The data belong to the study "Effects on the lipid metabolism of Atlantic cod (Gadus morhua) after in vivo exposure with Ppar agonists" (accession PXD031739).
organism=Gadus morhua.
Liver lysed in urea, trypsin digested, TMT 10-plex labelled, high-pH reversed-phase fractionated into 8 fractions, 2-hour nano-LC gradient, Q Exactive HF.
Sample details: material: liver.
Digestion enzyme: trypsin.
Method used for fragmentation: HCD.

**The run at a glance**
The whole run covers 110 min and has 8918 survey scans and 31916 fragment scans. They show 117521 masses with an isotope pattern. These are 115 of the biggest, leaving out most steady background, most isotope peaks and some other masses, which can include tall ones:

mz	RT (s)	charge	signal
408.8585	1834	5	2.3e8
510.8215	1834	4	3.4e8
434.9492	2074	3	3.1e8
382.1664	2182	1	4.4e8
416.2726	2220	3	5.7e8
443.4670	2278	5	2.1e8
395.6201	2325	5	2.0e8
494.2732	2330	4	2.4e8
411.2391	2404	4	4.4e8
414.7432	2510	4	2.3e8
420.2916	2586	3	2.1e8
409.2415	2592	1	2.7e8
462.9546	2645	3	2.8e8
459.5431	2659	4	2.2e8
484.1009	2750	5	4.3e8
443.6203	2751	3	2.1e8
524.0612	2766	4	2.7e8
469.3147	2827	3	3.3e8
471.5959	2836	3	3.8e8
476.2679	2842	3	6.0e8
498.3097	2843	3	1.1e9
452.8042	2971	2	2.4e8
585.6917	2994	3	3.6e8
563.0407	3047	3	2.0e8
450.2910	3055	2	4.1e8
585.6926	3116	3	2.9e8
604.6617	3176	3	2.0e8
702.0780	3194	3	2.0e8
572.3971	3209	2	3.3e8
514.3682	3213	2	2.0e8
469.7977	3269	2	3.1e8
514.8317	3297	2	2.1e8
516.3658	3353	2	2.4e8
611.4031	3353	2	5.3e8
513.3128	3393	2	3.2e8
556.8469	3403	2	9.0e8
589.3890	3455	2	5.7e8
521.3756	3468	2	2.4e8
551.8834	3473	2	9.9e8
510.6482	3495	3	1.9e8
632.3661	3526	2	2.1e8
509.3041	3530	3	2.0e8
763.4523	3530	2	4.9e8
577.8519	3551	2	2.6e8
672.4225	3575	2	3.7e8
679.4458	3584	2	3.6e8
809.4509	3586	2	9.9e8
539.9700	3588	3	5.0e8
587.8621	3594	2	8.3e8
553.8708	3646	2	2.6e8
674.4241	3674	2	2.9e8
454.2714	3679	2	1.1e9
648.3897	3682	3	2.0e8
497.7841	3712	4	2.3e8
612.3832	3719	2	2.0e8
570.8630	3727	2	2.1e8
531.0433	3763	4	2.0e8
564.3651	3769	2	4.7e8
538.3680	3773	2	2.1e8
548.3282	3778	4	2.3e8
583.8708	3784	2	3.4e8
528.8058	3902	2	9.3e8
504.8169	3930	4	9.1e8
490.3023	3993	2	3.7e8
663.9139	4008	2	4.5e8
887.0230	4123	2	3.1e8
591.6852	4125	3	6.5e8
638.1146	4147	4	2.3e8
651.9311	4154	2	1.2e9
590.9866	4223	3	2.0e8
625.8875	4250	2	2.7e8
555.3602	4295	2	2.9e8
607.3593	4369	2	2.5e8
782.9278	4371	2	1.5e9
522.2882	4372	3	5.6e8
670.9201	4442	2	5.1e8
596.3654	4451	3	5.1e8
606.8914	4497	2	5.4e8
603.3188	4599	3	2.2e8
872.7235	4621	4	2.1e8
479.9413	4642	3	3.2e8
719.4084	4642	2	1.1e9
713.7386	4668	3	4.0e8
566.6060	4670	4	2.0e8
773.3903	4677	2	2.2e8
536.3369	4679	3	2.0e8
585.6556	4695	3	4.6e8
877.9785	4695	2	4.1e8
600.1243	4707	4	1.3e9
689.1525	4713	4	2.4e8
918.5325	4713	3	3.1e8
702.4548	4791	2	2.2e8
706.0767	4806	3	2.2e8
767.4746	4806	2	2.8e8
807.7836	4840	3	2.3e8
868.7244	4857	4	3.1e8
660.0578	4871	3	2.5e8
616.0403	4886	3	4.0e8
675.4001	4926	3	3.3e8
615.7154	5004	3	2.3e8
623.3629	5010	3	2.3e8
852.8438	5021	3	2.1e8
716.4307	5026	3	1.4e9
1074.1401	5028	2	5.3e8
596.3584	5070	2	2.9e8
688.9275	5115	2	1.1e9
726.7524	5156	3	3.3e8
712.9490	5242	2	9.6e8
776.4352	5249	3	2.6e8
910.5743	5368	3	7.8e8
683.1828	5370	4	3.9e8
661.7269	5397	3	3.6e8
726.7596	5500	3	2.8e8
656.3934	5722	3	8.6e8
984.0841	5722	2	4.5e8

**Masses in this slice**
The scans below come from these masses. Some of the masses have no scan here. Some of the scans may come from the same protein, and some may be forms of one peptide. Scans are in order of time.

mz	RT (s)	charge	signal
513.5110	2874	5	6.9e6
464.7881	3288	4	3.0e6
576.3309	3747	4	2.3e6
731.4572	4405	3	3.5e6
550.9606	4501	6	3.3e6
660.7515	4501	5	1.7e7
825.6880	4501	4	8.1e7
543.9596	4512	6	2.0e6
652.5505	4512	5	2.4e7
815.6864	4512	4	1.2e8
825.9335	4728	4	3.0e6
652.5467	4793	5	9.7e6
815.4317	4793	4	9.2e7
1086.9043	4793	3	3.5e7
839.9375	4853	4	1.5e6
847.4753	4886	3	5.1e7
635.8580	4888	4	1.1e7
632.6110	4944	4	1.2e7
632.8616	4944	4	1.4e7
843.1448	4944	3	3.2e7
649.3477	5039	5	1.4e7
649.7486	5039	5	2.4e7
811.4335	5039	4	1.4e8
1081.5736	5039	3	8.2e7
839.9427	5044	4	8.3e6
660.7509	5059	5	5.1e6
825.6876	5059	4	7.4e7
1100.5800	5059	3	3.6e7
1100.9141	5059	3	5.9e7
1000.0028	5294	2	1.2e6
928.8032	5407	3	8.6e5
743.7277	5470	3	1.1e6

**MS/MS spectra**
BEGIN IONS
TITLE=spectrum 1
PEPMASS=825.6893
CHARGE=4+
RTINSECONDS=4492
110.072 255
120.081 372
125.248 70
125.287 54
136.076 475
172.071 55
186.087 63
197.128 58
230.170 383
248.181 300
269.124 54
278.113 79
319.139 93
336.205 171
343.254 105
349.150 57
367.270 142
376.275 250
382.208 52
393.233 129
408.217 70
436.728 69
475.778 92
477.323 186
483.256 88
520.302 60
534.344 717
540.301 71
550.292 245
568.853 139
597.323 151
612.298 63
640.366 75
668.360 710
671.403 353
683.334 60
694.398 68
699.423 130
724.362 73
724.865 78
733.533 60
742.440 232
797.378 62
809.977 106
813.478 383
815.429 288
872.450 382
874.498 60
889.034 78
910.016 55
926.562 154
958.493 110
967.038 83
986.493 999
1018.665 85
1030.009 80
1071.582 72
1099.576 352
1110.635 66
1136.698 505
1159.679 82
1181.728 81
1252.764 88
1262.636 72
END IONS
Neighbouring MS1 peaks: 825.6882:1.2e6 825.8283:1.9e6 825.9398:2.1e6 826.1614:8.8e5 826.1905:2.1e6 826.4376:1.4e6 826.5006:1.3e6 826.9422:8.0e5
Top candidate: [+229.1629]-YFGGFGNLYNAETILC[+57.0215]NPLIAAHGTK[+229.1629] (prob. 0.90)
Peak identities:
ion	m/z
H immonium	110.072
F immonium	120.081
Y immonium	136.076
int. GN	172.071
int. NA	186.087
intact tag	230.170
int. YN	278.113
int. FGN	319.139
y4^2	336.205
int. YNA	349.150
y1	376.275
b1	393.233
y2	477.323
y3	534.344
b2	540.301
y9^2	568.853
b3	597.323
y4	671.403
y5	742.440
y6	813.478
y7	926.562
y18-17^2	1099.576
y9	1136.698

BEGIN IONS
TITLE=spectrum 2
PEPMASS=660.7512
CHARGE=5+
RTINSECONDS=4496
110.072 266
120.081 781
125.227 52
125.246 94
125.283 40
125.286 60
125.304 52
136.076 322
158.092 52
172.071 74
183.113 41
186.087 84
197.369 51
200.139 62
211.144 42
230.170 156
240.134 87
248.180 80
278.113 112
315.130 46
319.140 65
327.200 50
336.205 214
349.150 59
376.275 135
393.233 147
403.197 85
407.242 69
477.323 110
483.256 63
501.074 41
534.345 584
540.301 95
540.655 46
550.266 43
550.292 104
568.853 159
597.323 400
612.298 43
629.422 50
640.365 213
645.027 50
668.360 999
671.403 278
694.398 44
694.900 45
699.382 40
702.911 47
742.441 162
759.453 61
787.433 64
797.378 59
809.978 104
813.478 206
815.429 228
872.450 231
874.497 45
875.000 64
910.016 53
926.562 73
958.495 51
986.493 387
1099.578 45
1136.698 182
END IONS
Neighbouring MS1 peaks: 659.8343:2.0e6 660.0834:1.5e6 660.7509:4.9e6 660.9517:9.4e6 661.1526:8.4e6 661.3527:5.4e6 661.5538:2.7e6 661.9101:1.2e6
The same neutral mass as scan 1, at another charge and at about the same time. The peaks in common include scan 1's y3, y4, y4^2, y5, y6, y7, y9 and y9^2.
Top candidate: [+229.1629]-YFGGFGNLYNAETILC[+57.0215]NPLIAAHGTK[+229.1629] (prob. 0.90)
Peak identities:
ion	m/z
H immonium	110.072
F immonium	120.081
Y immonium	136.076
int. NA-28	158.092
int. GN	172.071
int. NA	186.087
int. PL	211.144
intact tag	230.170
int. YN	278.113
int. NAE	315.130
int. FGN	319.140
y4-18^2	327.200
y4^2	336.205
int. YNA	349.150
y1	376.275
b1	393.233
y6^2	407.242
y2	477.323
y3	534.345
b2	540.301
y9^2	568.853
b3	597.323
y4	671.403
y5	742.441
y6	813.478
y7	926.562
y18-17^2	1099.578
y9	1136.698

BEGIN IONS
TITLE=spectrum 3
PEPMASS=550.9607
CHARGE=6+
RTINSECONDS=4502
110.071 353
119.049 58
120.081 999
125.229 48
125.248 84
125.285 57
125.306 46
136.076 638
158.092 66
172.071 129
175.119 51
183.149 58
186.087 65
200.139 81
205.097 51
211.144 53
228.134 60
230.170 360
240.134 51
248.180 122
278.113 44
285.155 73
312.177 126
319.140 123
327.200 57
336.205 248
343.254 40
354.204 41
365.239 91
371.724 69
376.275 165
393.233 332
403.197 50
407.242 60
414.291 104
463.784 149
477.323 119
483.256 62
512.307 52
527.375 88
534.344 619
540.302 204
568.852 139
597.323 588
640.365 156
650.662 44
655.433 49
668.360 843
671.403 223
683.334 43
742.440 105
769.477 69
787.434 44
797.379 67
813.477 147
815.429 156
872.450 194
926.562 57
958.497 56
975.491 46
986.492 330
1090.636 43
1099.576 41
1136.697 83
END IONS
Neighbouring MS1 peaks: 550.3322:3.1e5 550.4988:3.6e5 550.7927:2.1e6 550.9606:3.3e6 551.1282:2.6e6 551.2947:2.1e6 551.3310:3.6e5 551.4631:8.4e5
Top candidate: [+229.1629]-YFGGFGNLYNAETILC[+57.0215]NPLIAAHGTK[+229.1629] via the M+1 peak (prob. 0.75) / [+229.1629]-YFGGFGN[+0.9840]LYNAETILC[+57.0215]NPLIAAHGTK[+229.1629] (prob. 0.05) / [+229.1629]-YFGGFGNLYN[+0.9840]AETILC[+57.0215]NPLIAAHGTK[+229.1629] (prob. 0.05)
Peak identities (best match):
ion	m/z
H immonium	110.071
F immonium	120.081
Y immonium	136.076
int. NA-28	158.092
int. GN	172.071
int. PL-28	183.149
int. NA	186.087
int. NL-28	200.139
int. FG	205.097
int. PL	211.144
int. NL	228.134
intact tag	230.170
int. YN	278.113
int. GNL	285.155
int. FGN	319.140
y4-18^2	327.200
y4^2	336.205
a1	365.239
y5^2	371.724
y1	376.275
b1	393.233
y6^2	407.242
y7^2	463.784
y2	477.323
a2	512.307
y3	534.344
b2	540.302
y9^2	568.852
b3	597.323
y4	671.403
y5	742.440
y6	813.477
y7	926.562
y18-17^2	1099.576
y9	1136.697

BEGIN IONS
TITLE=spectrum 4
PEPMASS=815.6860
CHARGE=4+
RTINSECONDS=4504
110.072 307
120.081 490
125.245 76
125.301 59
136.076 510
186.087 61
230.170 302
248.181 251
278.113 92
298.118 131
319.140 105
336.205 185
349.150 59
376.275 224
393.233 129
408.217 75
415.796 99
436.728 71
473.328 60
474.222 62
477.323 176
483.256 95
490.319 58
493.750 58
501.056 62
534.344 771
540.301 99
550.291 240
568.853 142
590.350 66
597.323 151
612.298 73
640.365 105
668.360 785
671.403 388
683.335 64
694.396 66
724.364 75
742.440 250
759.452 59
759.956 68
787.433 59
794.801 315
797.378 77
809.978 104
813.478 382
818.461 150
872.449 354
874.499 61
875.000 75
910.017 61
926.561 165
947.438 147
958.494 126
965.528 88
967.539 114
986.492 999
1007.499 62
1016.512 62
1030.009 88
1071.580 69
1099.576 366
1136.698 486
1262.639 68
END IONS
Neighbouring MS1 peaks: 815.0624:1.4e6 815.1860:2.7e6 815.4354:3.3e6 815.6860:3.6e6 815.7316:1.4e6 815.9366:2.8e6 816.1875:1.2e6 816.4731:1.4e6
Top candidate: [+229.1629]-YFGAFGNLYNAETIM[+15.9949]ANPLIAAHGTK[+229.1629] via the M+1 peak (prob. 0.95)
Peak identities:
ion	m/z
H immonium	110.072
F immonium	120.081
Y immonium	136.076
int. NA	186.087
intact tag	230.170
int. YN	278.113
int. FGN	319.140
y4^2	336.205
int. YNA	349.150
y1	376.275
b1	393.233
y2	477.323
y3	534.344
b2	540.301
y9^2	568.853
b3	597.323
a4	640.365
b4	668.360
y4	671.403
y5	742.440
y6	813.478
b6	872.449
y7	926.561
a7	958.494
b7	986.492
a8	1071.580
b8	1099.576
y9	1136.698
b9	1262.639

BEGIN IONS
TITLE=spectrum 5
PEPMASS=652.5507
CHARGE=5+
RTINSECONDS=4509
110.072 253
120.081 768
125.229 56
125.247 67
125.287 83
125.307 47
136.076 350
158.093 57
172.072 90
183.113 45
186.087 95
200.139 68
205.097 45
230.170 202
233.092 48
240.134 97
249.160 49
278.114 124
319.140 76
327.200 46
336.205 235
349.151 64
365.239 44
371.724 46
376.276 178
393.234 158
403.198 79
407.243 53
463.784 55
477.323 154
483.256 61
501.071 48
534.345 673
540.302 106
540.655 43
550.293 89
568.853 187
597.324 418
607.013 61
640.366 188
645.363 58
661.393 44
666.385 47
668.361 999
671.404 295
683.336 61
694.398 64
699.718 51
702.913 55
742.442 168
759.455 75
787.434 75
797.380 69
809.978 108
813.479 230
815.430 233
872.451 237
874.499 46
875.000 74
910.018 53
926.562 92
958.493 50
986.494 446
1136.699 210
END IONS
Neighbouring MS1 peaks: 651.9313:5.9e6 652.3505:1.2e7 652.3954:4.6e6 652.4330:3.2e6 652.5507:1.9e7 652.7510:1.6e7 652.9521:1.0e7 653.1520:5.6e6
Top candidate: [+229.1629]-YFGAFGNLYNAETIM[+15.9949]ANPLIAAHGTK[+229.1629] (prob. 0.90)
Peak identities:
ion	m/z
H immonium	110.072
F immonium	120.081
Y immonium	136.076
int. NA-28	158.093
int. GN	172.072
int. NA	186.087
int. FG	205.097
intact tag	230.170
int. YN	278.114
int. FGN	319.140
y4-18^2	327.200
y4^2	336.205
int. YNA	349.151
a1	365.239
y5^2	371.724
y1	376.276
b1	393.234
y6^2	407.243
y7^2	463.784
y2	477.323
y3	534.345
b2	540.302
y9^2	568.853
b3	597.324
a4	640.366
y11^2	661.393
b4	668.361
y4	671.404
y5	742.442
a5	787.434
y6	813.479
b5	815.430
b6	872.451
y7	926.562
a7	958.493
b7	986.494
y9	1136.699

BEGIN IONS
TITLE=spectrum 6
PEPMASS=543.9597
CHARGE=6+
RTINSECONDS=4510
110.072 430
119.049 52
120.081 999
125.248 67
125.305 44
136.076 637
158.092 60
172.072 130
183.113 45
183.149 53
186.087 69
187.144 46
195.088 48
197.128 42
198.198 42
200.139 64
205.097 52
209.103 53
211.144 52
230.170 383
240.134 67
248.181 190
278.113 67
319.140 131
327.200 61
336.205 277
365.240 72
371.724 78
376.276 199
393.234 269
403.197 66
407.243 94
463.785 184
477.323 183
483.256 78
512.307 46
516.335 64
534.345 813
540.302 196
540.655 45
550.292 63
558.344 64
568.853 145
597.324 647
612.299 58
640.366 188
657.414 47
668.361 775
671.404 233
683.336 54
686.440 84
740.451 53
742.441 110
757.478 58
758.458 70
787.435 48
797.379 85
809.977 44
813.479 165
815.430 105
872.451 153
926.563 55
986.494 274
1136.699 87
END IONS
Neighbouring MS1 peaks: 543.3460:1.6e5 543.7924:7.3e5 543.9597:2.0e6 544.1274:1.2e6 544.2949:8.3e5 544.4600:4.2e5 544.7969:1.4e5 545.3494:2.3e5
Same neutral mass as scan 5, at another charge and at about the same time. Recurring here: scan 5's y5, y5^2, y6, y6^2, y7, y7^2, y9 and y9^2.
Top candidate: [+229.1629]-YFGAFGNLYNAETIM[+15.9949]ANPLIAAHGTK[+229.1629] (prob. 0.90)
Peak identities:
ion	m/z
H immonium	110.072
F immonium	120.081
Y immonium	136.076
int. NA-28	158.092
int. GN	172.072
int. PL-28	183.149
int. NA	186.087
int. HG	195.088
int. FG	205.097
int. AH	209.103
int. PL	211.144
intact tag	230.170
int. YN	278.113
int. FGN	319.140
y4-18^2	327.200
y4^2	336.205
a1	365.240
y5^2	371.724
y1	376.276
b1	393.234
y6^2	407.243
y7^2	463.785
y2	477.323
a2	512.307
y3-18	516.335
y3	534.345
b2	540.302
y9^2	568.853
b3	597.324
a4	640.366
b4	668.361
y4	671.404
y5	742.441
a5	787.435
y6	813.479
b5	815.430
b6	872.451
y7	926.563
b7	986.494
y9	1136.699

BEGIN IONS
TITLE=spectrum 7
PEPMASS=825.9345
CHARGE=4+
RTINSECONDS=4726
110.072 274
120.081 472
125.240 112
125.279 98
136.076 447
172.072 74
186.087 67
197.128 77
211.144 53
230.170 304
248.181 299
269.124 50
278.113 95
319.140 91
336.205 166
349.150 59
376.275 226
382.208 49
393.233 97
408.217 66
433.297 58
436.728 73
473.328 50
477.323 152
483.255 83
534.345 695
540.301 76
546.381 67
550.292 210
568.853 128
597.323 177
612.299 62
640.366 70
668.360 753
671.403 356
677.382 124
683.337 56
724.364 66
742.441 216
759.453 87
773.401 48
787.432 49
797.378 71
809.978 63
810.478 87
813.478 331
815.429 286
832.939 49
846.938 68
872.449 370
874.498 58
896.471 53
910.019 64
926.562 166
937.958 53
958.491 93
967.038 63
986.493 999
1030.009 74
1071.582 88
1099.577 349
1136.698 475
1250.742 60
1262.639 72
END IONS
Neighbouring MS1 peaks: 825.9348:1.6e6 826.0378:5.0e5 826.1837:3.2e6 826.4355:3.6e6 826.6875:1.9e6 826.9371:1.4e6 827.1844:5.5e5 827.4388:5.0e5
Top candidate: [+229.1629]-YFGGFGN[+0.9840]LYNAETILC[+57.0215]NPLIAAHGTK[+229.1629] (prob. 0.40) / [+229.1629]-YFGGFGNLYN[+0.9840]AETILC[+57.0215]NPLIAAHGTK[+229.1629] (prob. 0.35) / [+229.1629]-YFGGFGNLYNAETILC[+57.0215]NPLIAAHGTK[+229.1629] via the M+1 peak (prob. 0.10) / [+229.1629]-YFGGFGNLYNAETILC[+57.0215]N[+0.9840]PLIAAHGTK[+229.1629] (prob. 0.05)
Peak identities (best match):
ion	m/z
H immonium	110.072
F immonium	120.081
Y immonium	136.076
int. NA	186.087
int. PL	211.144
intact tag	230.170
int. YN	278.113
int. GGFG	319.140
y4^2	336.205
int. YNA	349.150
y1	376.275
b1	393.233
y2	477.323
y3	534.345
b2	540.301
y9^2	568.853
b3	597.323
y4	671.403
y5	742.441
y6	813.478
y7	926.562
y18-17^2	1099.577
y9	1136.698
y10	1250.742

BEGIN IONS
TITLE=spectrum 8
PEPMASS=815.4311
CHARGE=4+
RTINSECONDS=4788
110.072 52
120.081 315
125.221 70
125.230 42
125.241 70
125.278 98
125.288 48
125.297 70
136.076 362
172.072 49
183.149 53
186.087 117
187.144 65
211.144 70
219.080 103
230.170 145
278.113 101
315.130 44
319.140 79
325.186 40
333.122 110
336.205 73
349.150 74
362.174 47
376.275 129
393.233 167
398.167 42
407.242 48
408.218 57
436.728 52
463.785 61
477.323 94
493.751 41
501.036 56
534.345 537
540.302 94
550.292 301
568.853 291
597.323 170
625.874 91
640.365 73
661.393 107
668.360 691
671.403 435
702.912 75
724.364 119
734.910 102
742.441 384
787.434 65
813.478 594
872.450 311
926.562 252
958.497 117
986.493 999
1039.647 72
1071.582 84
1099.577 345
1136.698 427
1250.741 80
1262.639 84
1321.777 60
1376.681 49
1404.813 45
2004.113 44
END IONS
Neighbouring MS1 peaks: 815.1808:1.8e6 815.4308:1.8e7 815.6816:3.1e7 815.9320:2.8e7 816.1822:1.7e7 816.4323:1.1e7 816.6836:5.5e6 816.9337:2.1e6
Same neutral mass as scan 6, at another charge, but 5 min later. Recurring here: scan 6's y4^2, y5, y6, y6^2, y7, y7^2, y9 and y9^2.
Top candidate: [+229.1629]-YFGAFGNLYNAETIM[+15.9949]ANPLIAAHGTK[+229.1629] (prob. 0.99)
Peak identities:
ion	m/z
H immonium	110.072
F immonium	120.081
Y immonium	136.076
int. GN	172.072
int. PL-28	183.149
int. NA	186.087
int. PL	211.144
int. M[+15.9949]A	219.080
intact tag	230.170
int. YN	278.113
int. NAE	315.130
int. FGN	319.140
int. NPL	325.186
int. M[+15.9949]AN	333.122
y4^2	336.205
int. YNA	349.150
int. TIM[+15.9949]	362.174
y1	376.275
b1	393.233
y6^2	407.242
y7^2	463.785
y2	477.323
y3	534.345
b2	540.302
y9^2	568.853
b3	597.323
y10^2	625.874
a4	640.365
y11^2	661.393
b4	668.360
y4	671.403
y12-64^2	702.912
y12^2	734.910
y5	742.441
y6	813.478
b6	872.450
y7	926.562
a7	958.497
b7	986.493
y8	1039.647
a8	1071.582
b8	1099.577
y9	1136.698
y10	1250.741
b9	1262.639
y11	1321.777
b10	1376.681
y12-64	1404.813

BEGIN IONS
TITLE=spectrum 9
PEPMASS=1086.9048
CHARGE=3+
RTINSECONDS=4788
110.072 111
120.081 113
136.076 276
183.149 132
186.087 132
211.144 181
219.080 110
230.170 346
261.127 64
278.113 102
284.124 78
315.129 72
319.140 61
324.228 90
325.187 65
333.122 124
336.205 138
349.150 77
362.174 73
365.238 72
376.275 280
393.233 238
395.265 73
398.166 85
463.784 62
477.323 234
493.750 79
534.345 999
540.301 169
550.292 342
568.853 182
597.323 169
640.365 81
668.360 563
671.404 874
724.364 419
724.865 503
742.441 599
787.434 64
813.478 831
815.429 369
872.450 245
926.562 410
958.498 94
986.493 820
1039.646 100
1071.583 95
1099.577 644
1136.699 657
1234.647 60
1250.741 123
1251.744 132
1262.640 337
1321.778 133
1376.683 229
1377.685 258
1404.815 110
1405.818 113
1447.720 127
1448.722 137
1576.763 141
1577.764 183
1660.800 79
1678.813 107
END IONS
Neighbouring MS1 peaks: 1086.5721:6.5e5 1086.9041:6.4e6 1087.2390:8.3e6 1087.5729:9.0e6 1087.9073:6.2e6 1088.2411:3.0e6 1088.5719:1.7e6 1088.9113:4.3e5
Same neutral mass as scan 8, at another charge and at about the same time. Recurring here: scan 8's y6, y7, y7^2, y8, y9, y9^2, y10 and y11.
Top candidate: [+229.1629]-YFGAFGNLYNAETIM[+15.9949]ANPLIAAHGTK[+229.1629] (prob. 0.99)
Peak identities:
ion	m/z
H immonium	110.072
F immonium	120.081
Y immonium	136.076
int. PL-28	183.149
int. NA	186.087
int. PL	211.144
int. M[+15.9949]A	219.080
intact tag	230.170
int. IM[+15.9949]	261.127
int. YN	278.113
int. NAE	315.129
int. FGN	319.140
int. PLI	324.228
int. NPL	325.187
int. M[+15.9949]AN	333.122
y4^2	336.205
int. YNA	349.150
int. TIM[+15.9949]	362.174
a1	365.238
y1	376.275
b1	393.233
int. PLIA	395.265
y7^2	463.784
y2	477.323
y3	534.345
b2	540.301
y9^2	568.853
b3	597.323
a4	640.365
b4	668.360
y4	671.404
y5	742.441
a5	787.434
y6	813.478
b5	815.429
b6	872.450
y7	926.562
a7	958.498
b7	986.493
y8	1039.646
a8	1071.583
b8	1099.577
y9	1136.699
a9	1234.647
y10	1250.741
y10 M+1	1251.744
b9	1262.640
y11	1321.778
b10	1376.683
b10 M+1	1377.685
y12-64	1404.815
y12-64 M+1	1405.818
b11	1447.720
b11 M+1	1448.722
b12	1576.763
b12 M+1	1577.764

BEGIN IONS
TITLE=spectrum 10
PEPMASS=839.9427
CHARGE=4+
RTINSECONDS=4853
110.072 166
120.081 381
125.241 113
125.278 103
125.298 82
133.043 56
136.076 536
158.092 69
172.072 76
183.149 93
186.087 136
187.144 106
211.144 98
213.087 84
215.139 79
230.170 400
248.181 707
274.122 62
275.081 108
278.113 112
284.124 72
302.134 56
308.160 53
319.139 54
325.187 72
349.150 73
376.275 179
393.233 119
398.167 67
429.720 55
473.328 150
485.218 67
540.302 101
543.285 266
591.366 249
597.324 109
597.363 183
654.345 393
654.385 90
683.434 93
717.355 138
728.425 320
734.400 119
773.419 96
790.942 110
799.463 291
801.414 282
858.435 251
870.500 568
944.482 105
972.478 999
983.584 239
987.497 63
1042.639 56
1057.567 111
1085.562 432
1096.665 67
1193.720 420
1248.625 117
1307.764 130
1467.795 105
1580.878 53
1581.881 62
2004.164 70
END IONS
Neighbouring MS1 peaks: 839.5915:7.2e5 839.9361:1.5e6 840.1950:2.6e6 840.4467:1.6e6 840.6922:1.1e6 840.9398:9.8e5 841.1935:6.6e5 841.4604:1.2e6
Top candidate: not identified

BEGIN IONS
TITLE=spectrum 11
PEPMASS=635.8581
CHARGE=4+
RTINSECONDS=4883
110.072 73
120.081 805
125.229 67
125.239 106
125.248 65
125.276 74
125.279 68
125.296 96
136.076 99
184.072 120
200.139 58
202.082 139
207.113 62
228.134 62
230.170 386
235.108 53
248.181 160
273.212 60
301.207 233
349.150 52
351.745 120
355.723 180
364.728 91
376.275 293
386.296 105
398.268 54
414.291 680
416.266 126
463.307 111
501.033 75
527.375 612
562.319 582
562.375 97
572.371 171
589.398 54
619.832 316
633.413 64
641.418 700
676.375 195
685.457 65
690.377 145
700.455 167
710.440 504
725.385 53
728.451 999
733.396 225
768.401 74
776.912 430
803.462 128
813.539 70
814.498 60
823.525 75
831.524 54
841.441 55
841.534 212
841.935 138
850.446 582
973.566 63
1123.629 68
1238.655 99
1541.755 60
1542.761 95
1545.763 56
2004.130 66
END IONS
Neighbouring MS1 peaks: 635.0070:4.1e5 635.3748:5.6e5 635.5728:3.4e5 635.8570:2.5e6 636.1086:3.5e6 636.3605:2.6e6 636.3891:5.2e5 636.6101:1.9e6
Top candidate: [+229.1629]-AIINSIFSNLDYEEIGRK[+229.1629] (prob. 0.99)
Peak identities:
ion	m/z
F immonium	120.081
Y immonium	136.076
int. NS-18	184.072
int. IN-28	200.139
int. NS	202.082
int. FS-28	207.113
int. IN	228.134
intact tag	230.170
int. FS	235.108
a1	273.212
b1	301.207
int. FSN	349.150
y4^2	351.745
y1	376.275
a2	386.296
b2	414.291
y5^2	416.266
b3	527.375
y7^2	562.319
y3-17	572.371
y3	589.398
y8^2	619.832
b4	641.418
y9^2	676.375
y4-17	685.457
a5	700.455
b5-18	710.440
b5	728.451
y10^2	733.396
y11-17^2	768.401
y11^2	776.912
a6	813.539
y5-17	814.498
b6-18	823.525
y5	831.524
y12-18^2	841.441
b6	841.534
y12-17^2	841.935
y12^2	850.446
y7	1123.629
y8	1238.655

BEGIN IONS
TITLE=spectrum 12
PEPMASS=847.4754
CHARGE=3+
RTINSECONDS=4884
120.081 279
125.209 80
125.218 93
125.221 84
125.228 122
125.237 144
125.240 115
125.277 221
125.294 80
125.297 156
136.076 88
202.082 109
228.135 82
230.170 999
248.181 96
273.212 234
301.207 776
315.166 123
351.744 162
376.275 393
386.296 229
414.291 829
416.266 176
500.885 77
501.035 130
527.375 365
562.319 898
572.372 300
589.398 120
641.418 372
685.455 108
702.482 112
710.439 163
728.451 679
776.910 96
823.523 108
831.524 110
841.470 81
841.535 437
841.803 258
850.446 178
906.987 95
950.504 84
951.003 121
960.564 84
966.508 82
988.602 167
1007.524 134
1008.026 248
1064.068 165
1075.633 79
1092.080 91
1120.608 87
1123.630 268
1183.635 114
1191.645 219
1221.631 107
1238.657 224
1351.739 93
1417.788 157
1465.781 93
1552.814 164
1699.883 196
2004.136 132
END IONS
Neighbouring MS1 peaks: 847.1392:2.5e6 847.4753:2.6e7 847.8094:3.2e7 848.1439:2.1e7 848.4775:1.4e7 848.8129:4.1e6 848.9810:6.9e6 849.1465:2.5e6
Same neutral mass as scan 11, at another charge and at about the same time. The peaks in common include scan 11's y4^2, y5, y5^2, y7, y7^2, y8, y11^2 and y12^2.
Top candidate: [+229.1629]-AIINSIFSNLDYEEIGRK[+229.1629] (prob. 0.99)
Peak identities:
ion	m/z
F immonium	120.081
Y immonium	136.076
int. NS	202.082
int. IN	228.135
intact tag	230.170
a1	273.212
b1	301.207
int. INS	315.166
y4^2	351.744
y1	376.275
a2	386.296
b2	414.291
y5^2	416.266
b3	527.375
y7^2	562.319
y3-17	572.372
y3	589.398
b4	641.418
y4-17	685.455
y4	702.482
b5-18	710.439
b5	728.451
y11^2	776.910
b6-18	823.523
y5	831.524
precursor-18^3	841.470
b6	841.535
precursor-17^3	841.803
y12^2	850.446
y13^2	906.987
y14^2	950.504
y14^2 M+1	951.003
y6	960.564
b7	988.602
y15^2	1007.524
y15^2 M+1	1008.026
y16^2	1064.068
b8	1075.633
y17^2	1120.608
y7	1123.630
y8-17	1221.631
y8	1238.657
y9	1351.739
b11	1417.788
y10	1465.781
y11	1552.814
y12	1699.883

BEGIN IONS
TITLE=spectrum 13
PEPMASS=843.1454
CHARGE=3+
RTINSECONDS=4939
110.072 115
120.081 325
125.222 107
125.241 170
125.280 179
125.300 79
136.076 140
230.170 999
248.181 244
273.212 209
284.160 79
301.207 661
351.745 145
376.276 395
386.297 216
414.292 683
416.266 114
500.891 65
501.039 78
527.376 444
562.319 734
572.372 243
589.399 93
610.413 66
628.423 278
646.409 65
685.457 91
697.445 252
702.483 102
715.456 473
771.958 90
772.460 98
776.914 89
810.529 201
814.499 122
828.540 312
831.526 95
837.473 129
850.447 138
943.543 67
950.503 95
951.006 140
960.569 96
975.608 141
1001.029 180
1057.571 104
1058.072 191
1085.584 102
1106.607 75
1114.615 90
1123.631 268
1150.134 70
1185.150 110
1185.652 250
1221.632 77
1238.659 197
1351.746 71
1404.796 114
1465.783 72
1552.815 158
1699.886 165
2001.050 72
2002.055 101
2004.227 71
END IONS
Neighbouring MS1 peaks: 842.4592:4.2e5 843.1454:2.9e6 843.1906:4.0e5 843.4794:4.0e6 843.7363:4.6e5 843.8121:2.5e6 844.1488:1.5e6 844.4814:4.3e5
Top candidate: [+229.1629]-AIITSIFSNLDYEEIGRK[+229.1629] (prob. 0.99)
Peak identities:
ion	m/z
F immonium	120.081
Y immonium	136.076
intact tag	230.170
a1	273.212
b1	301.207
y4^2	351.745
y1	376.276
a2	386.297
b2	414.292
y5^2	416.266
b3	527.376
y7^2	562.319
y3-17	572.372
y3	589.399
b4-18	610.413
b4	628.423
y4-17	685.457
b5-18	697.445
y4	702.483
b5	715.456
y11^2	776.914
b6-18	810.529
y5-17	814.499
b6	828.540
y5	831.526
precursor-17^3	837.473
y12^2	850.447
y6-17	943.543
y14^2	950.503
y14^2 M+1	951.006
y6	960.569
b7	975.608
y15^2	1001.029
y16^2	1057.571
y16^2 M+1	1058.072
y7-17	1106.607
y7	1123.631
y8-17	1221.632
y8	1238.659
y9	1351.746
b11	1404.796
y10	1465.783
y11	1552.815
y12	1699.886
y15	2001.050
y15 M+1	2002.055

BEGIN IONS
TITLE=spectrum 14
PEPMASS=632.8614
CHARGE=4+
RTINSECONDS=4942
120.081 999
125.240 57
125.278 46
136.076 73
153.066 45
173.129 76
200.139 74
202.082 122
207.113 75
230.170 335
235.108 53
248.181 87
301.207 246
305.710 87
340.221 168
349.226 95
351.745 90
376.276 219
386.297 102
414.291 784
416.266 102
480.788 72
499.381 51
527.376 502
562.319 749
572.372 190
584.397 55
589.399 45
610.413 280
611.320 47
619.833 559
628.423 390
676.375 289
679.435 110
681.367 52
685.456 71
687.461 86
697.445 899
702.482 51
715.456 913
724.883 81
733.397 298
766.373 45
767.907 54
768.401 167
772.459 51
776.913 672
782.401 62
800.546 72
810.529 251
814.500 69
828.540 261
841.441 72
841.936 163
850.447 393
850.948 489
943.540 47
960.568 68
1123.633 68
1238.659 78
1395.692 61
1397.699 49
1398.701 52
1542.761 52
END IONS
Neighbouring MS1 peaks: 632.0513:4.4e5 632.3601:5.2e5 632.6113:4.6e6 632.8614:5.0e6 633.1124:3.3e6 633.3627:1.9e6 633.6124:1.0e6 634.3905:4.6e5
Top candidate: [+229.1629]-AIITSIFSNLDYEEIGRK[+229.1629] via the M+1 peak (prob. 0.99)
Peak identities:
ion	m/z
F immonium	120.081
Y immonium	136.076
int. SN	202.082
int. FS-28	207.113
intact tag	230.170
int. FS	235.108
b1	301.207
y4^2	351.745
y1	376.276
a2	386.297
b2	414.291
y5^2	416.266
y6^2	480.788
a3	499.381
b3	527.376
y7^2	562.319
y3-17	572.372
y3	589.399
b4-18	610.413
y8-17^2	611.320
y8^2	619.833
b4	628.423
y9^2	676.375
y4-17	685.456
a5	687.461
b5-18	697.445
y4	702.482
b5	715.456
y10-17^2	724.883
y10^2	733.397
y11-18^2	767.907
y11-17^2	768.401
y11^2	776.913
a6	800.546
b6-18	810.529
y5-17	814.500
b6	828.540
y12-18^2	841.441
y12-17^2	841.936
y12^2	850.447
y12^2 M+1	850.948
y6-17	943.540
y6	960.568
y7	1123.633
y8	1238.659

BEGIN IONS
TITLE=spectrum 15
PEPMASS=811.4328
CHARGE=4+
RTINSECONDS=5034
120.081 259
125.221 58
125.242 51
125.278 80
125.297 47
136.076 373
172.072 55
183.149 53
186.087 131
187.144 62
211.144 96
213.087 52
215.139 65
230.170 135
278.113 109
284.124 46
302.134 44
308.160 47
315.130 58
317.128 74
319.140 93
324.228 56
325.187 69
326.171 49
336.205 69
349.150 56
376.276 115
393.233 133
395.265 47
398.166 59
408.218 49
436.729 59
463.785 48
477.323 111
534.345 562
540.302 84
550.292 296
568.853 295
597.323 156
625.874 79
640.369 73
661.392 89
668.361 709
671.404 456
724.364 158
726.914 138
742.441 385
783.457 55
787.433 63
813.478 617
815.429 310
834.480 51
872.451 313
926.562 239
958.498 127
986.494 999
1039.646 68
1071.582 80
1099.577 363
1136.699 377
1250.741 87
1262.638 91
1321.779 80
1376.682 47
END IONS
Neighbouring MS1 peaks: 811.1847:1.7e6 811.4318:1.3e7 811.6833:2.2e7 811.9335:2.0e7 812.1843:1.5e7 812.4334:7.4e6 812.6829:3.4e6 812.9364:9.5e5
Relative to scan 9, the neutral mass is about 15.99 Da lighter. Recurring here: that scan's y6, y7, y7^2, y8, y9, y9^2, y10 and y11.
Top candidate: [+229.1629]-YFGAFGNLYNAETIMANPLIAAHGTK[+229.1629] (prob. 0.99)
Peak identities:
ion	m/z
F immonium	120.081
Y immonium	136.076
int. GN	172.072
int. PL-28	183.149
int. NA	186.087
int. TI-28	187.144
int. PL	211.144
int. TI	215.139
intact tag	230.170
int. YN	278.113
int. AET-18	284.124
int. AET	302.134
int. NAE	315.130
int. MAN	317.128
int. FGN	319.140
int. PLI	324.228
int. NPL	325.187
y4^2	336.205
int. YNA	349.150
y1	376.276
b1	393.233
int. PLIA	395.265
y7^2	463.785
y2	477.323
y3	534.345
b2	540.302
y9^2	568.853
b3	597.323
y10^2	625.874
a4	640.369
y11^2	661.392
b4	668.361
y4	671.404
y12^2	726.914
y5	742.441
y13^2	783.457
a5	787.433
y6	813.478
b5	815.429
b6	872.451
y7	926.562
a7	958.498
b7	986.494
y8	1039.646
a8	1071.582
b8	1099.577
y9	1136.699
y10	1250.741
b9	1262.638
y11	1321.779
b10	1376.682

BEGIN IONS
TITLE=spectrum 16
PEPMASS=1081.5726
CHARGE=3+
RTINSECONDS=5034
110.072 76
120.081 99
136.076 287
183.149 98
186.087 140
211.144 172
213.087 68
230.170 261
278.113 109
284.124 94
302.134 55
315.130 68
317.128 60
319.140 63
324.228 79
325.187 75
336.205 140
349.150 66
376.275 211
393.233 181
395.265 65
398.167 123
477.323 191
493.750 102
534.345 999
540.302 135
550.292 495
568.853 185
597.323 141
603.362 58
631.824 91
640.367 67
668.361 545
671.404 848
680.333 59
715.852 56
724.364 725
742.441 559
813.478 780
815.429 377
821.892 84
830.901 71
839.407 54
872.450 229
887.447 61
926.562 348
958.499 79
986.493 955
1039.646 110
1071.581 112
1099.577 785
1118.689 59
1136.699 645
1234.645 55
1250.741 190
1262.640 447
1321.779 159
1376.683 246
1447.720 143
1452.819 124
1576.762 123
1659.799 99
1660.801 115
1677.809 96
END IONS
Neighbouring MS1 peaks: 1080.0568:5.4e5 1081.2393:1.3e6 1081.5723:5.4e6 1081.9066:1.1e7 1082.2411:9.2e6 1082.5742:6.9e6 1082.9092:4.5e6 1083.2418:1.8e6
Same neutral mass as scan 15, at another charge and at about the same time. Shared peaks include that scan's y5, y6, y7, y8, y9, y9^2, y10 and y11.
Top candidate: [+229.1629]-YFGAFGNLYNAETIMANPLIAAHGTK[+229.1629] (prob. 0.99)
Peak identities:
ion	m/z
H immonium	110.072
F immonium	120.081
Y immonium	136.076
int. PL-28	183.149
int. NA	186.087
int. PL	211.144
intact tag	230.170
int. YN	278.113
int. AET-18	284.124
int. AET	302.134
int. NAE	315.130
int. MAN	317.128
int. FGN	319.140
int. PLI	324.228
int. NPL	325.187
y4^2	336.205
int. YNA	349.150
y1	376.275
b1	393.233
int. PLIA	395.265
y2	477.323
y3	534.345
b2	540.302
y9^2	568.853
b3	597.323
int. PLIAAH	603.362
a4	640.367
b4	668.361
y4	671.404
y5	742.441
y6	813.478
b5	815.429
b6	872.450
y7	926.562
a7	958.499
b7	986.493
y8	1039.646
a8	1071.581
b8	1099.577
y9-18	1118.689
y9	1136.699
a9	1234.645
y10	1250.741
b9	1262.640
y11	1321.779
b10	1376.683
b11	1447.720
y12	1452.819
b12	1576.762
b13-18	1659.799
b13-18 M+1	1660.801
b13	1677.809

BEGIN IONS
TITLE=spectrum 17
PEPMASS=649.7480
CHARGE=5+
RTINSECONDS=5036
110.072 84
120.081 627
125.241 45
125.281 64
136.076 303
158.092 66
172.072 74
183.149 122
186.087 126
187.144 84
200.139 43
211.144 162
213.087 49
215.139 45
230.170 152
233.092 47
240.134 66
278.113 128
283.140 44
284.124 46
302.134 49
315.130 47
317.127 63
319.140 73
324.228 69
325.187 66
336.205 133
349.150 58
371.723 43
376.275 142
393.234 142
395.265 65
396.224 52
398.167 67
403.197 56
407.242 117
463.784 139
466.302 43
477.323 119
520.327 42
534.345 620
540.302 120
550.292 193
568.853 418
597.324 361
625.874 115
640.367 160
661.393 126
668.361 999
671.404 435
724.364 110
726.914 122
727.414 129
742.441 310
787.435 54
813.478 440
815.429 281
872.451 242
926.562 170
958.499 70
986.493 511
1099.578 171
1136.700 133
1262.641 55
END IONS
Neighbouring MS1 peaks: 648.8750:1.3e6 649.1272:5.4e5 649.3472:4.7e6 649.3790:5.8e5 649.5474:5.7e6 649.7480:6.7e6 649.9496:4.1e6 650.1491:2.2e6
Top candidate: [+229.1629]-YFGAFGNLYNAETIMANPLIAAHGTK[+229.1629] via the M+2 peak (prob. 0.99)
Peak identities:
ion	m/z
H immonium	110.072
F immonium	120.081
Y immonium	136.076
int. NA-28	158.092
int. GN	172.072
int. PL-28	183.149
int. NA	186.087
int. TI-28	187.144
int. PL	211.144
int. TI	215.139
intact tag	230.170
int. YN	278.113
int. ANP	283.140
int. AET-18	284.124
int. AET	302.134
int. NAE	315.130
int. MAN	317.127
int. FGN	319.140
int. PLI	324.228
int. NPL	325.187
y4^2	336.205
int. YNA	349.150
y5^2	371.723
y1	376.275
b1	393.234
int. PLIA	395.265
int. ANPL	396.224
y6^2	407.242
y7^2	463.784
int. PLIAA	466.302
y2	477.323
y8^2	520.327
y3	534.345
b2	540.302
y9^2	568.853
b3	597.324
y10^2	625.874
a4	640.367
y11^2	661.393
b4	668.361
y4	671.404
y12^2	726.914
y12^2 M+1	727.414
y5	742.441
a5	787.435
y6	813.478
b5	815.429
b6	872.451
y7	926.562
a7	958.499
b7	986.493
b8	1099.578
y9	1136.700
b9	1262.641

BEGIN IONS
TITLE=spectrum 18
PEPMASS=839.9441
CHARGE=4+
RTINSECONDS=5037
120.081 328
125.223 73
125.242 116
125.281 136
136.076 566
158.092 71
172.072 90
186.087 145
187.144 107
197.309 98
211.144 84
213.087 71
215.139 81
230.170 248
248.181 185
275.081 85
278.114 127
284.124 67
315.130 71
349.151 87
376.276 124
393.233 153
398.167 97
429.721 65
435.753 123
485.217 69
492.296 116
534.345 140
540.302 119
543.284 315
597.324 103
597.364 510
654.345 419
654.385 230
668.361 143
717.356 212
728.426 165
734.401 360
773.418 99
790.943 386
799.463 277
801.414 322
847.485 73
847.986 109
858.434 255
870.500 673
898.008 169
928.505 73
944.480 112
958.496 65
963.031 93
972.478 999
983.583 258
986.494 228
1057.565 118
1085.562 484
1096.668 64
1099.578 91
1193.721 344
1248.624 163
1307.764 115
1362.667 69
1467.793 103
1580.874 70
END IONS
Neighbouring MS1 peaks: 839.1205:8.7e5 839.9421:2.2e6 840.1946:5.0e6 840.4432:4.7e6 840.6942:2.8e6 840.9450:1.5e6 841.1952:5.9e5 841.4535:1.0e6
Relative to scan 1, this peptide measures about 57.02 Da heavier. Recurring here: that scan's b1, b2, b3, y1 and y3. Moved by the same mass: that scan's y4 to 728.426, y5 to 799.463, y6 to 870.500, y7 to 983.583, y9 to 1193.721.
Top candidate: [+229.1629]-YFGGFGNLYNAETILC[+57.0215]NPLIAAH[+57.0215]GTK[+229.1629] (prob. 0.75)
Peak identities:
ion	m/z
F immonium	120.081
Y immonium	136.076
int. NA-28	158.092
int. GN	172.072
int. NA	186.087
int. TI-28	187.144
int. PL	211.144
int. TI	215.139
intact tag	230.170
int. C[+57.0215]N	275.081
int. YN	278.114
int. NAE	315.130
int. YNA	349.151
y1	376.276
b1	393.233
y6^2	435.753
int. LC[+57.0215]NP	485.217
y7^2	492.296
y3	534.345
b2	540.302
b3	597.324
y9^2	597.364
b4	654.345
y10^2	654.385
y4	728.426
y11^2	734.401
a5	773.418
y12^2	790.943
y5	799.463
b5	801.414
y13^2	847.485
y13^2 M+1	847.986
b6	858.434
y6	870.500
y14^2	898.008
a7	944.480
b7	972.478
y7	983.583
a8	1057.565
b8	1085.562
y8	1096.668
y9	1193.721
b9	1248.624
y10	1307.764
b10	1362.667
y11	1467.793
y12	1580.874

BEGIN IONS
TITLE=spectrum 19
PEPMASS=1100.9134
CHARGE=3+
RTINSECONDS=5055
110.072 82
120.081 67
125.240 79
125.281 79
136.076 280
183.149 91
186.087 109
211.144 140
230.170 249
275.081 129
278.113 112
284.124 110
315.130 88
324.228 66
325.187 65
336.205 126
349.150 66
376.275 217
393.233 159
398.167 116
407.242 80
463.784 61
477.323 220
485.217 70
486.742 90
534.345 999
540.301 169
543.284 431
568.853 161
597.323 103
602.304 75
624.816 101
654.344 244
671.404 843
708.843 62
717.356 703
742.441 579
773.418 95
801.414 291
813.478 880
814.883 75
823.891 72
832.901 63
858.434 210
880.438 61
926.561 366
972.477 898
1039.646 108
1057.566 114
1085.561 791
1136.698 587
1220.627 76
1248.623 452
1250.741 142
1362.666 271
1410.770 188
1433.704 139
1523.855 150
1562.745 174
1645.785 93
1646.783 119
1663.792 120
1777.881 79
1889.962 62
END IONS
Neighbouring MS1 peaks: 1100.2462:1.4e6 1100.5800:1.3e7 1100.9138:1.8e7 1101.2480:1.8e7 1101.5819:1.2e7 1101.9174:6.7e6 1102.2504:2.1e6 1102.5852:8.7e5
Top candidate: [+229.1629]-YFGGFGNLYNAETILC[+57.0215]NPLIAAHGTK[+229.1629] via the M+1 peak (prob. 0.99)
Peak identities:
ion	m/z
H immonium	110.072
F immonium	120.081
Y immonium	136.076
int. PL-28	183.149
int. NA	186.087
int. PL	211.144
intact tag	230.170
int. C[+57.0215]N	275.081
int. YN	278.113
int. NAE	315.130
int. PLI	324.228
int. NPL	325.187
y4^2	336.205
int. YNA	349.150
y1	376.275
b1	393.233
y6^2	407.242
y7^2	463.784
y2	477.323
int. LC[+57.0215]NP	485.217
y3	534.345
b2	540.301
y9^2	568.853
b3	597.323
b4	654.344
y4	671.404
y5	742.441
a5	773.418
b5	801.414
y6	813.478
b6	858.434
y7	926.561
b7	972.477
y8	1039.646
a8	1057.566
b8	1085.561
y9	1136.698
a9	1220.627
b9	1248.623
y10	1250.741
b10	1362.666
y11	1410.770
b11	1433.704
y12	1523.855
b12	1562.745
b13-18	1645.785
b13-18 M+1	1646.783
b13	1663.792
b15	1889.962

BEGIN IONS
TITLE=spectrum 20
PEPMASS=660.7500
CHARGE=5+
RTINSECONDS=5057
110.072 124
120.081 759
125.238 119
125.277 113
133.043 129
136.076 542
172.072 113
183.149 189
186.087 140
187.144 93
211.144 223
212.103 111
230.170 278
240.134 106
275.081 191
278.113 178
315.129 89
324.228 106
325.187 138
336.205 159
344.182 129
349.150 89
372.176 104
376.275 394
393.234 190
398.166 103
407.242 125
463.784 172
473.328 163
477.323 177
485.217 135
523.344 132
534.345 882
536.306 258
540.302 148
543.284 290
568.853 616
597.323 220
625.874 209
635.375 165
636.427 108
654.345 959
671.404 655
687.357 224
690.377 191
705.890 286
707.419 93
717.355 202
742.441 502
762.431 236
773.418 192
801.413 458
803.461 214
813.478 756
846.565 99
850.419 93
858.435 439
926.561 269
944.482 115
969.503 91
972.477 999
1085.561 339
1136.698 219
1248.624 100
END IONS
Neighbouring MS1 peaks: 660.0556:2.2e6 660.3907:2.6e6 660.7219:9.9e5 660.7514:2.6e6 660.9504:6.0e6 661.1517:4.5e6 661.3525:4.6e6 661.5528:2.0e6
The same precursor as scan 2, but 9 min later. The peaks in common include that scan's y4, y4^2, y5, y6, y6^2, y7, y9 and y9^2.
Top candidate: [+229.1629]-YFGGFGNLYNAETILC[+57.0215]NPLIAAHGTK[+229.1629] (prob. 0.99)
Peak identities:
ion	m/z
H immonium	110.072
F immonium	120.081
C(cam) immonium	133.043
Y immonium	136.076
int. GN	172.072
int. PL-28	183.149
int. NA	186.087
int. PL	211.144
int. NP	212.103
intact tag	230.170
int. C[+57.0215]N	275.081
int. YN	278.113
int. NAE	315.129
int. PLI	324.228
int. NPL	325.187
y4^2	336.205
int. ETI	344.182
int. YNA	349.150
y1	376.275
b1	393.234
y6^2	407.242
y7^2	463.784
y2	477.323
int. LC[+57.0215]NP	485.217
y3	534.345
b2	540.302
y9^2	568.853
b3	597.323
y10^2	625.874
b4	654.345
y4	671.404
y11^2	705.890
y5	742.441
y12^2	762.431
a5	773.418
b5	801.413
y6	813.478
b6	858.435
y7	926.561
a7	944.482
b7	972.477
b8	1085.561
y9	1136.698
b9	1248.624

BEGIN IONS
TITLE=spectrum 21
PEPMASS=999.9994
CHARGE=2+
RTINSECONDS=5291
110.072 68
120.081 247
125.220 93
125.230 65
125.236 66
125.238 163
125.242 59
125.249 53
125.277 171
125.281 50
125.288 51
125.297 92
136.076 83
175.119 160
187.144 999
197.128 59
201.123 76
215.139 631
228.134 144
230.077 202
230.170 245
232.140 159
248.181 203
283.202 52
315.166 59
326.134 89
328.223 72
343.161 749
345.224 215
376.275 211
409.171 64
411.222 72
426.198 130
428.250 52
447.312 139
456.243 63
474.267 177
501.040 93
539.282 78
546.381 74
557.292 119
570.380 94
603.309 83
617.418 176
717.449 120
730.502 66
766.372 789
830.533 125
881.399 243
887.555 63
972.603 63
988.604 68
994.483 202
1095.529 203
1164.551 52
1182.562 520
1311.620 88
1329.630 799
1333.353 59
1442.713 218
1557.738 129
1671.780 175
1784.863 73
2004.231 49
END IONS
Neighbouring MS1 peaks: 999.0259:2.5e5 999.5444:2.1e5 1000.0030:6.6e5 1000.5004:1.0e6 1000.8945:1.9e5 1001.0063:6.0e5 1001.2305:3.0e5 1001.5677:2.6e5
Top candidate: TIINDIFSTLDYEEIGR (prob. 0.99)
Peak identities:
ion	m/z
F immonium	120.081
Y immonium	136.076
y1	175.119
a2	187.144
b2-18	197.128
b2	215.139
int. IN	228.134
int. ND	230.077
y2	232.140
b3	328.223
int. IND	343.161
y3	345.224
int. IIND	456.243
y4	474.267
b5-18	539.282
b5	557.292
y5	603.309
y6	766.372
y7	881.399
y8	994.483
y9	1095.529
y10-18	1164.551
y10	1182.562
y11-18	1311.620
y11	1329.630
y12	1442.713
y13	1557.738
y14	1671.780
y15	1784.863

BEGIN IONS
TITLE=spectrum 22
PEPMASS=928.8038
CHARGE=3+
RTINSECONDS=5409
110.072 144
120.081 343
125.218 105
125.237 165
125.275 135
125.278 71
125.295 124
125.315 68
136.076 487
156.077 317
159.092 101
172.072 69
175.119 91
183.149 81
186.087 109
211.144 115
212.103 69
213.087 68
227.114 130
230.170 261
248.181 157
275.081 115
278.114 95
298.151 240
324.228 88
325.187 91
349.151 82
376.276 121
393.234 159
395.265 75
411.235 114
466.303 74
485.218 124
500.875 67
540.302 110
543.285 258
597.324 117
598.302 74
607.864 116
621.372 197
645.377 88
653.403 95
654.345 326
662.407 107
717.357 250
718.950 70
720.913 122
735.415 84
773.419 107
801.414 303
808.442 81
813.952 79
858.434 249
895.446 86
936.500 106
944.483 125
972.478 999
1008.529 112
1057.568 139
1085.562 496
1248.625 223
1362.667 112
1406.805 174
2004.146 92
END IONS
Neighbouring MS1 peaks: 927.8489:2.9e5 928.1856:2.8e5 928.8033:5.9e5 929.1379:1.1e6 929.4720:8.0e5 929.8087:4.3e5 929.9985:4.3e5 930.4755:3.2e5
Against scan 20, this peptide measures about 515.32 Da lighter. Recurring here: that scan's b2, b3, b4, b5, b6, b7, b8 and b9. Shifted by that mass: that scan's y4 to 156.077 (y1 here), y5 to 227.114 (y2 here), y6 to 298.151 (y3 here), y7 to 411.235 (y4 here), y9 to 621.372 (y6 here).
Top candidate: [+229.1629]-YFGGFGNLYNAETILC[+57.0215]NPLIAAH (prob. 0.99)
Peak identities:
ion	m/z
H immonium	110.072
F immonium	120.081
Y immonium	136.076
y1	156.077
int. GN	172.072
int. PL-28	183.149
int. NA	186.087
int. PL	211.144
int. NP	212.103
y2	227.114
intact tag	230.170
int. C[+57.0215]N	275.081
int. YN	278.114
y3	298.151
int. PLI	324.228
int. NPL	325.187
int. YNA	349.151
b1	393.234
int. PLIA	395.265
y4	411.235
int. PLIAA	466.303
int. LC[+57.0215]NP	485.218
b2	540.302
b3	597.324
y6	621.372
b4	654.345
y7	735.415
a5	773.419
b5	801.414
b6	858.434
y8	895.446
a7	944.483
b7	972.478
y9	1008.529
a8	1057.568
b8	1085.562
b9	1248.625
b10	1362.667

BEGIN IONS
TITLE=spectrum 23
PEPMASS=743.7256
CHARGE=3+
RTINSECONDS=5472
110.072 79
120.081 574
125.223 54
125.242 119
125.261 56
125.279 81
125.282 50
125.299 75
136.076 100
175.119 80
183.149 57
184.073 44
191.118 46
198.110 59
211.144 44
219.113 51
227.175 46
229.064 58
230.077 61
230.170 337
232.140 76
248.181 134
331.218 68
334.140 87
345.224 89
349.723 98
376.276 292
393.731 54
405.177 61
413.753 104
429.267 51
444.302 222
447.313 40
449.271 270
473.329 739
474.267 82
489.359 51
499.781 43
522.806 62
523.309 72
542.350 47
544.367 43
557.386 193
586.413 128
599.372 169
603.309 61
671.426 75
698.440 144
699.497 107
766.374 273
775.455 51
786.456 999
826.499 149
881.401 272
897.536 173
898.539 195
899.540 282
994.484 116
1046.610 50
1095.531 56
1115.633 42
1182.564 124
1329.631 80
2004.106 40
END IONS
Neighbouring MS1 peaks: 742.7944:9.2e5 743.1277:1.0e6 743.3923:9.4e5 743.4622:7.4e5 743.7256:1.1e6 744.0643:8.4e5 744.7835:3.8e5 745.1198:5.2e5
Top candidate: [+229.1629]-TIINDIFSTLDYEEIGR via the M+1 peak (prob. 0.99)
Peak identities:
ion	m/z
F immonium	120.081
Y immonium	136.076
y1	175.119
int. II	227.175
int. ND	230.077
intact tag	230.170
y2	232.140
b1	331.218
y3	345.224
b2	444.302
y4	474.267
b3	557.386
y5	603.309
b4	671.426
y6	766.374
b5	786.456
y7	881.401
b6	899.540
y8	994.484
b7	1046.610
y9	1095.531
b8-18	1115.633
y10	1182.564
y11	1329.631

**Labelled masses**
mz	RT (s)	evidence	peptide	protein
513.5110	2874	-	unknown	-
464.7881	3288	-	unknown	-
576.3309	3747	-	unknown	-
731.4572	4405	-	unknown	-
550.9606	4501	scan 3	[+229.1629]-YFGGFGNLYNAETILC[+57.0215]NPLIAAHGTK[+229.1629] via the M+1 peak (uncertain)	a variant or close relative of hbb2
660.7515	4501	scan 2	[+229.1629]-YFGGFGNLYNAETILC[+57.0215]NPLIAAHGTK[+229.1629]	a variant or close relative of hbb2
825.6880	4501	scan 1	[+229.1629]-YFGGFGNLYNAETILC[+57.0215]NPLIAAHGTK[+229.1629]	a variant or close relative of hbb2
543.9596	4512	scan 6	[+229.1629]-YFGAFGNLYNAETIM[+15.9949]ANPLIAAHGTK[+229.1629]	hbb2 (or a close relative)
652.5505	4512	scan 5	[+229.1629]-YFGAFGNLYNAETIM[+15.9949]ANPLIAAHGTK[+229.1629]	hbb2 (or a close relative)
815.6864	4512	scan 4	[+229.1629]-YFGAFGNLYNAETIM[+15.9949]ANPLIAAHGTK[+229.1629] via the M+1 peak	hbb2 (or a close relative)
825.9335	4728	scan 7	[+229.1629]-YFGGFGN[+0.9840]LYNAETILC[+57.0215]NPLIAAHGTK[+229.1629] (uncertain)	a variant or close relative of hbb2
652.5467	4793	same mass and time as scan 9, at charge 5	[+229.1629]-YFGAFGNLYNAETIM[+15.9949]ANPLIAAHGTK[+229.1629]	hbb2 (or a close relative)
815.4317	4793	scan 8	[+229.1629]-YFGAFGNLYNAETIM[+15.9949]ANPLIAAHGTK[+229.1629]	hbb2 (or a close relative)
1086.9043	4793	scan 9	[+229.1629]-YFGAFGNLYNAETIM[+15.9949]ANPLIAAHGTK[+229.1629]	hbb2 (or a close relative)
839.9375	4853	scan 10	unknown	-
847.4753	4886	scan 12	[+229.1629]-AIINSIFSNLDYEEIGRK[+229.1629]	a variant or close relative of hbb2
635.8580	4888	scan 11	[+229.1629]-AIINSIFSNLDYEEIGRK[+229.1629]	a variant or close relative of hbb2
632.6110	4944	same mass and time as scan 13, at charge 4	[+229.1629]-AIITSIFSNLDYEEIGRK[+229.1629]	a variant or close relative of hbb2
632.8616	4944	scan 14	[+229.1629]-AIITSIFSNLDYEEIGRK[+229.1629] via the M+1 peak	a variant or close relative of hbb2
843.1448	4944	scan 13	[+229.1629]-AIITSIFSNLDYEEIGRK[+229.1629]	a variant or close relative of hbb2
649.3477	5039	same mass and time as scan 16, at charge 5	[+229.1629]-YFGAFGNLYNAETIMANPLIAAHGTK[+229.1629]	hbb2 (or a close relative)
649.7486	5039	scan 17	[+229.1629]-YFGAFGNLYNAETIMANPLIAAHGTK[+229.1629] via the M+2 peak	hbb2 (or a close relative)
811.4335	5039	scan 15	[+229.1629]-YFGAFGNLYNAETIMANPLIAAHGTK[+229.1629]	hbb2 (or a close relative)
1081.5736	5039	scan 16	[+229.1629]-YFGAFGNLYNAETIMANPLIAAHGTK[+229.1629]	hbb2 (or a close relative)
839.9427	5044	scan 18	[+229.1629]-YFGGFGNLYNAETILC[+57.0215]NPLIAAH[+57.0215]GTK[+229.1629] (uncertain)	a variant or close relative of hbb2, if the peptide is right
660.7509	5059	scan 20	[+229.1629]-YFGGFGNLYNAETILC[+57.0215]NPLIAAHGTK[+229.1629]	a variant or close relative of hbb2
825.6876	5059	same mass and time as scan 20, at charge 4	[+229.1629]-YFGGFGNLYNAETILC[+57.0215]NPLIAAHGTK[+229.1629]	a variant or close relative of hbb2
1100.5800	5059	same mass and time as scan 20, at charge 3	[+229.1629]-YFGGFGNLYNAETILC[+57.0215]NPLIAAHGTK[+229.1629]	a variant or close relative of hbb2
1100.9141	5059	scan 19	[+229.1629]-YFGGFGNLYNAETILC[+57.0215]NPLIAAHGTK[+229.1629] via the M+1 peak	a variant or close relative of hbb2
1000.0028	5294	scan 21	TIINDIFSTLDYEEIGR	hbb2 (or a close relative)
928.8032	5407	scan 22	[+229.1629]-YFGGFGNLYNAETILC[+57.0215]NPLIAAH	a variant or close relative of hbb2
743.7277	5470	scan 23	[+229.1629]-TIINDIFSTLDYEEIGR via the M+1 peak	hbb2 (or a close relative)

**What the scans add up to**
- Scans 1, 2, 3, 4, 5, 6, 7, 8, 9, 11, 12, 13, 14, 15, 16, 17, 19, 20, 21, 22 and 23: 6 peptides of Hemoglobin subunit beta-2 (hbb2, P84611) or of its close relatives. Scan 18 may belong here too.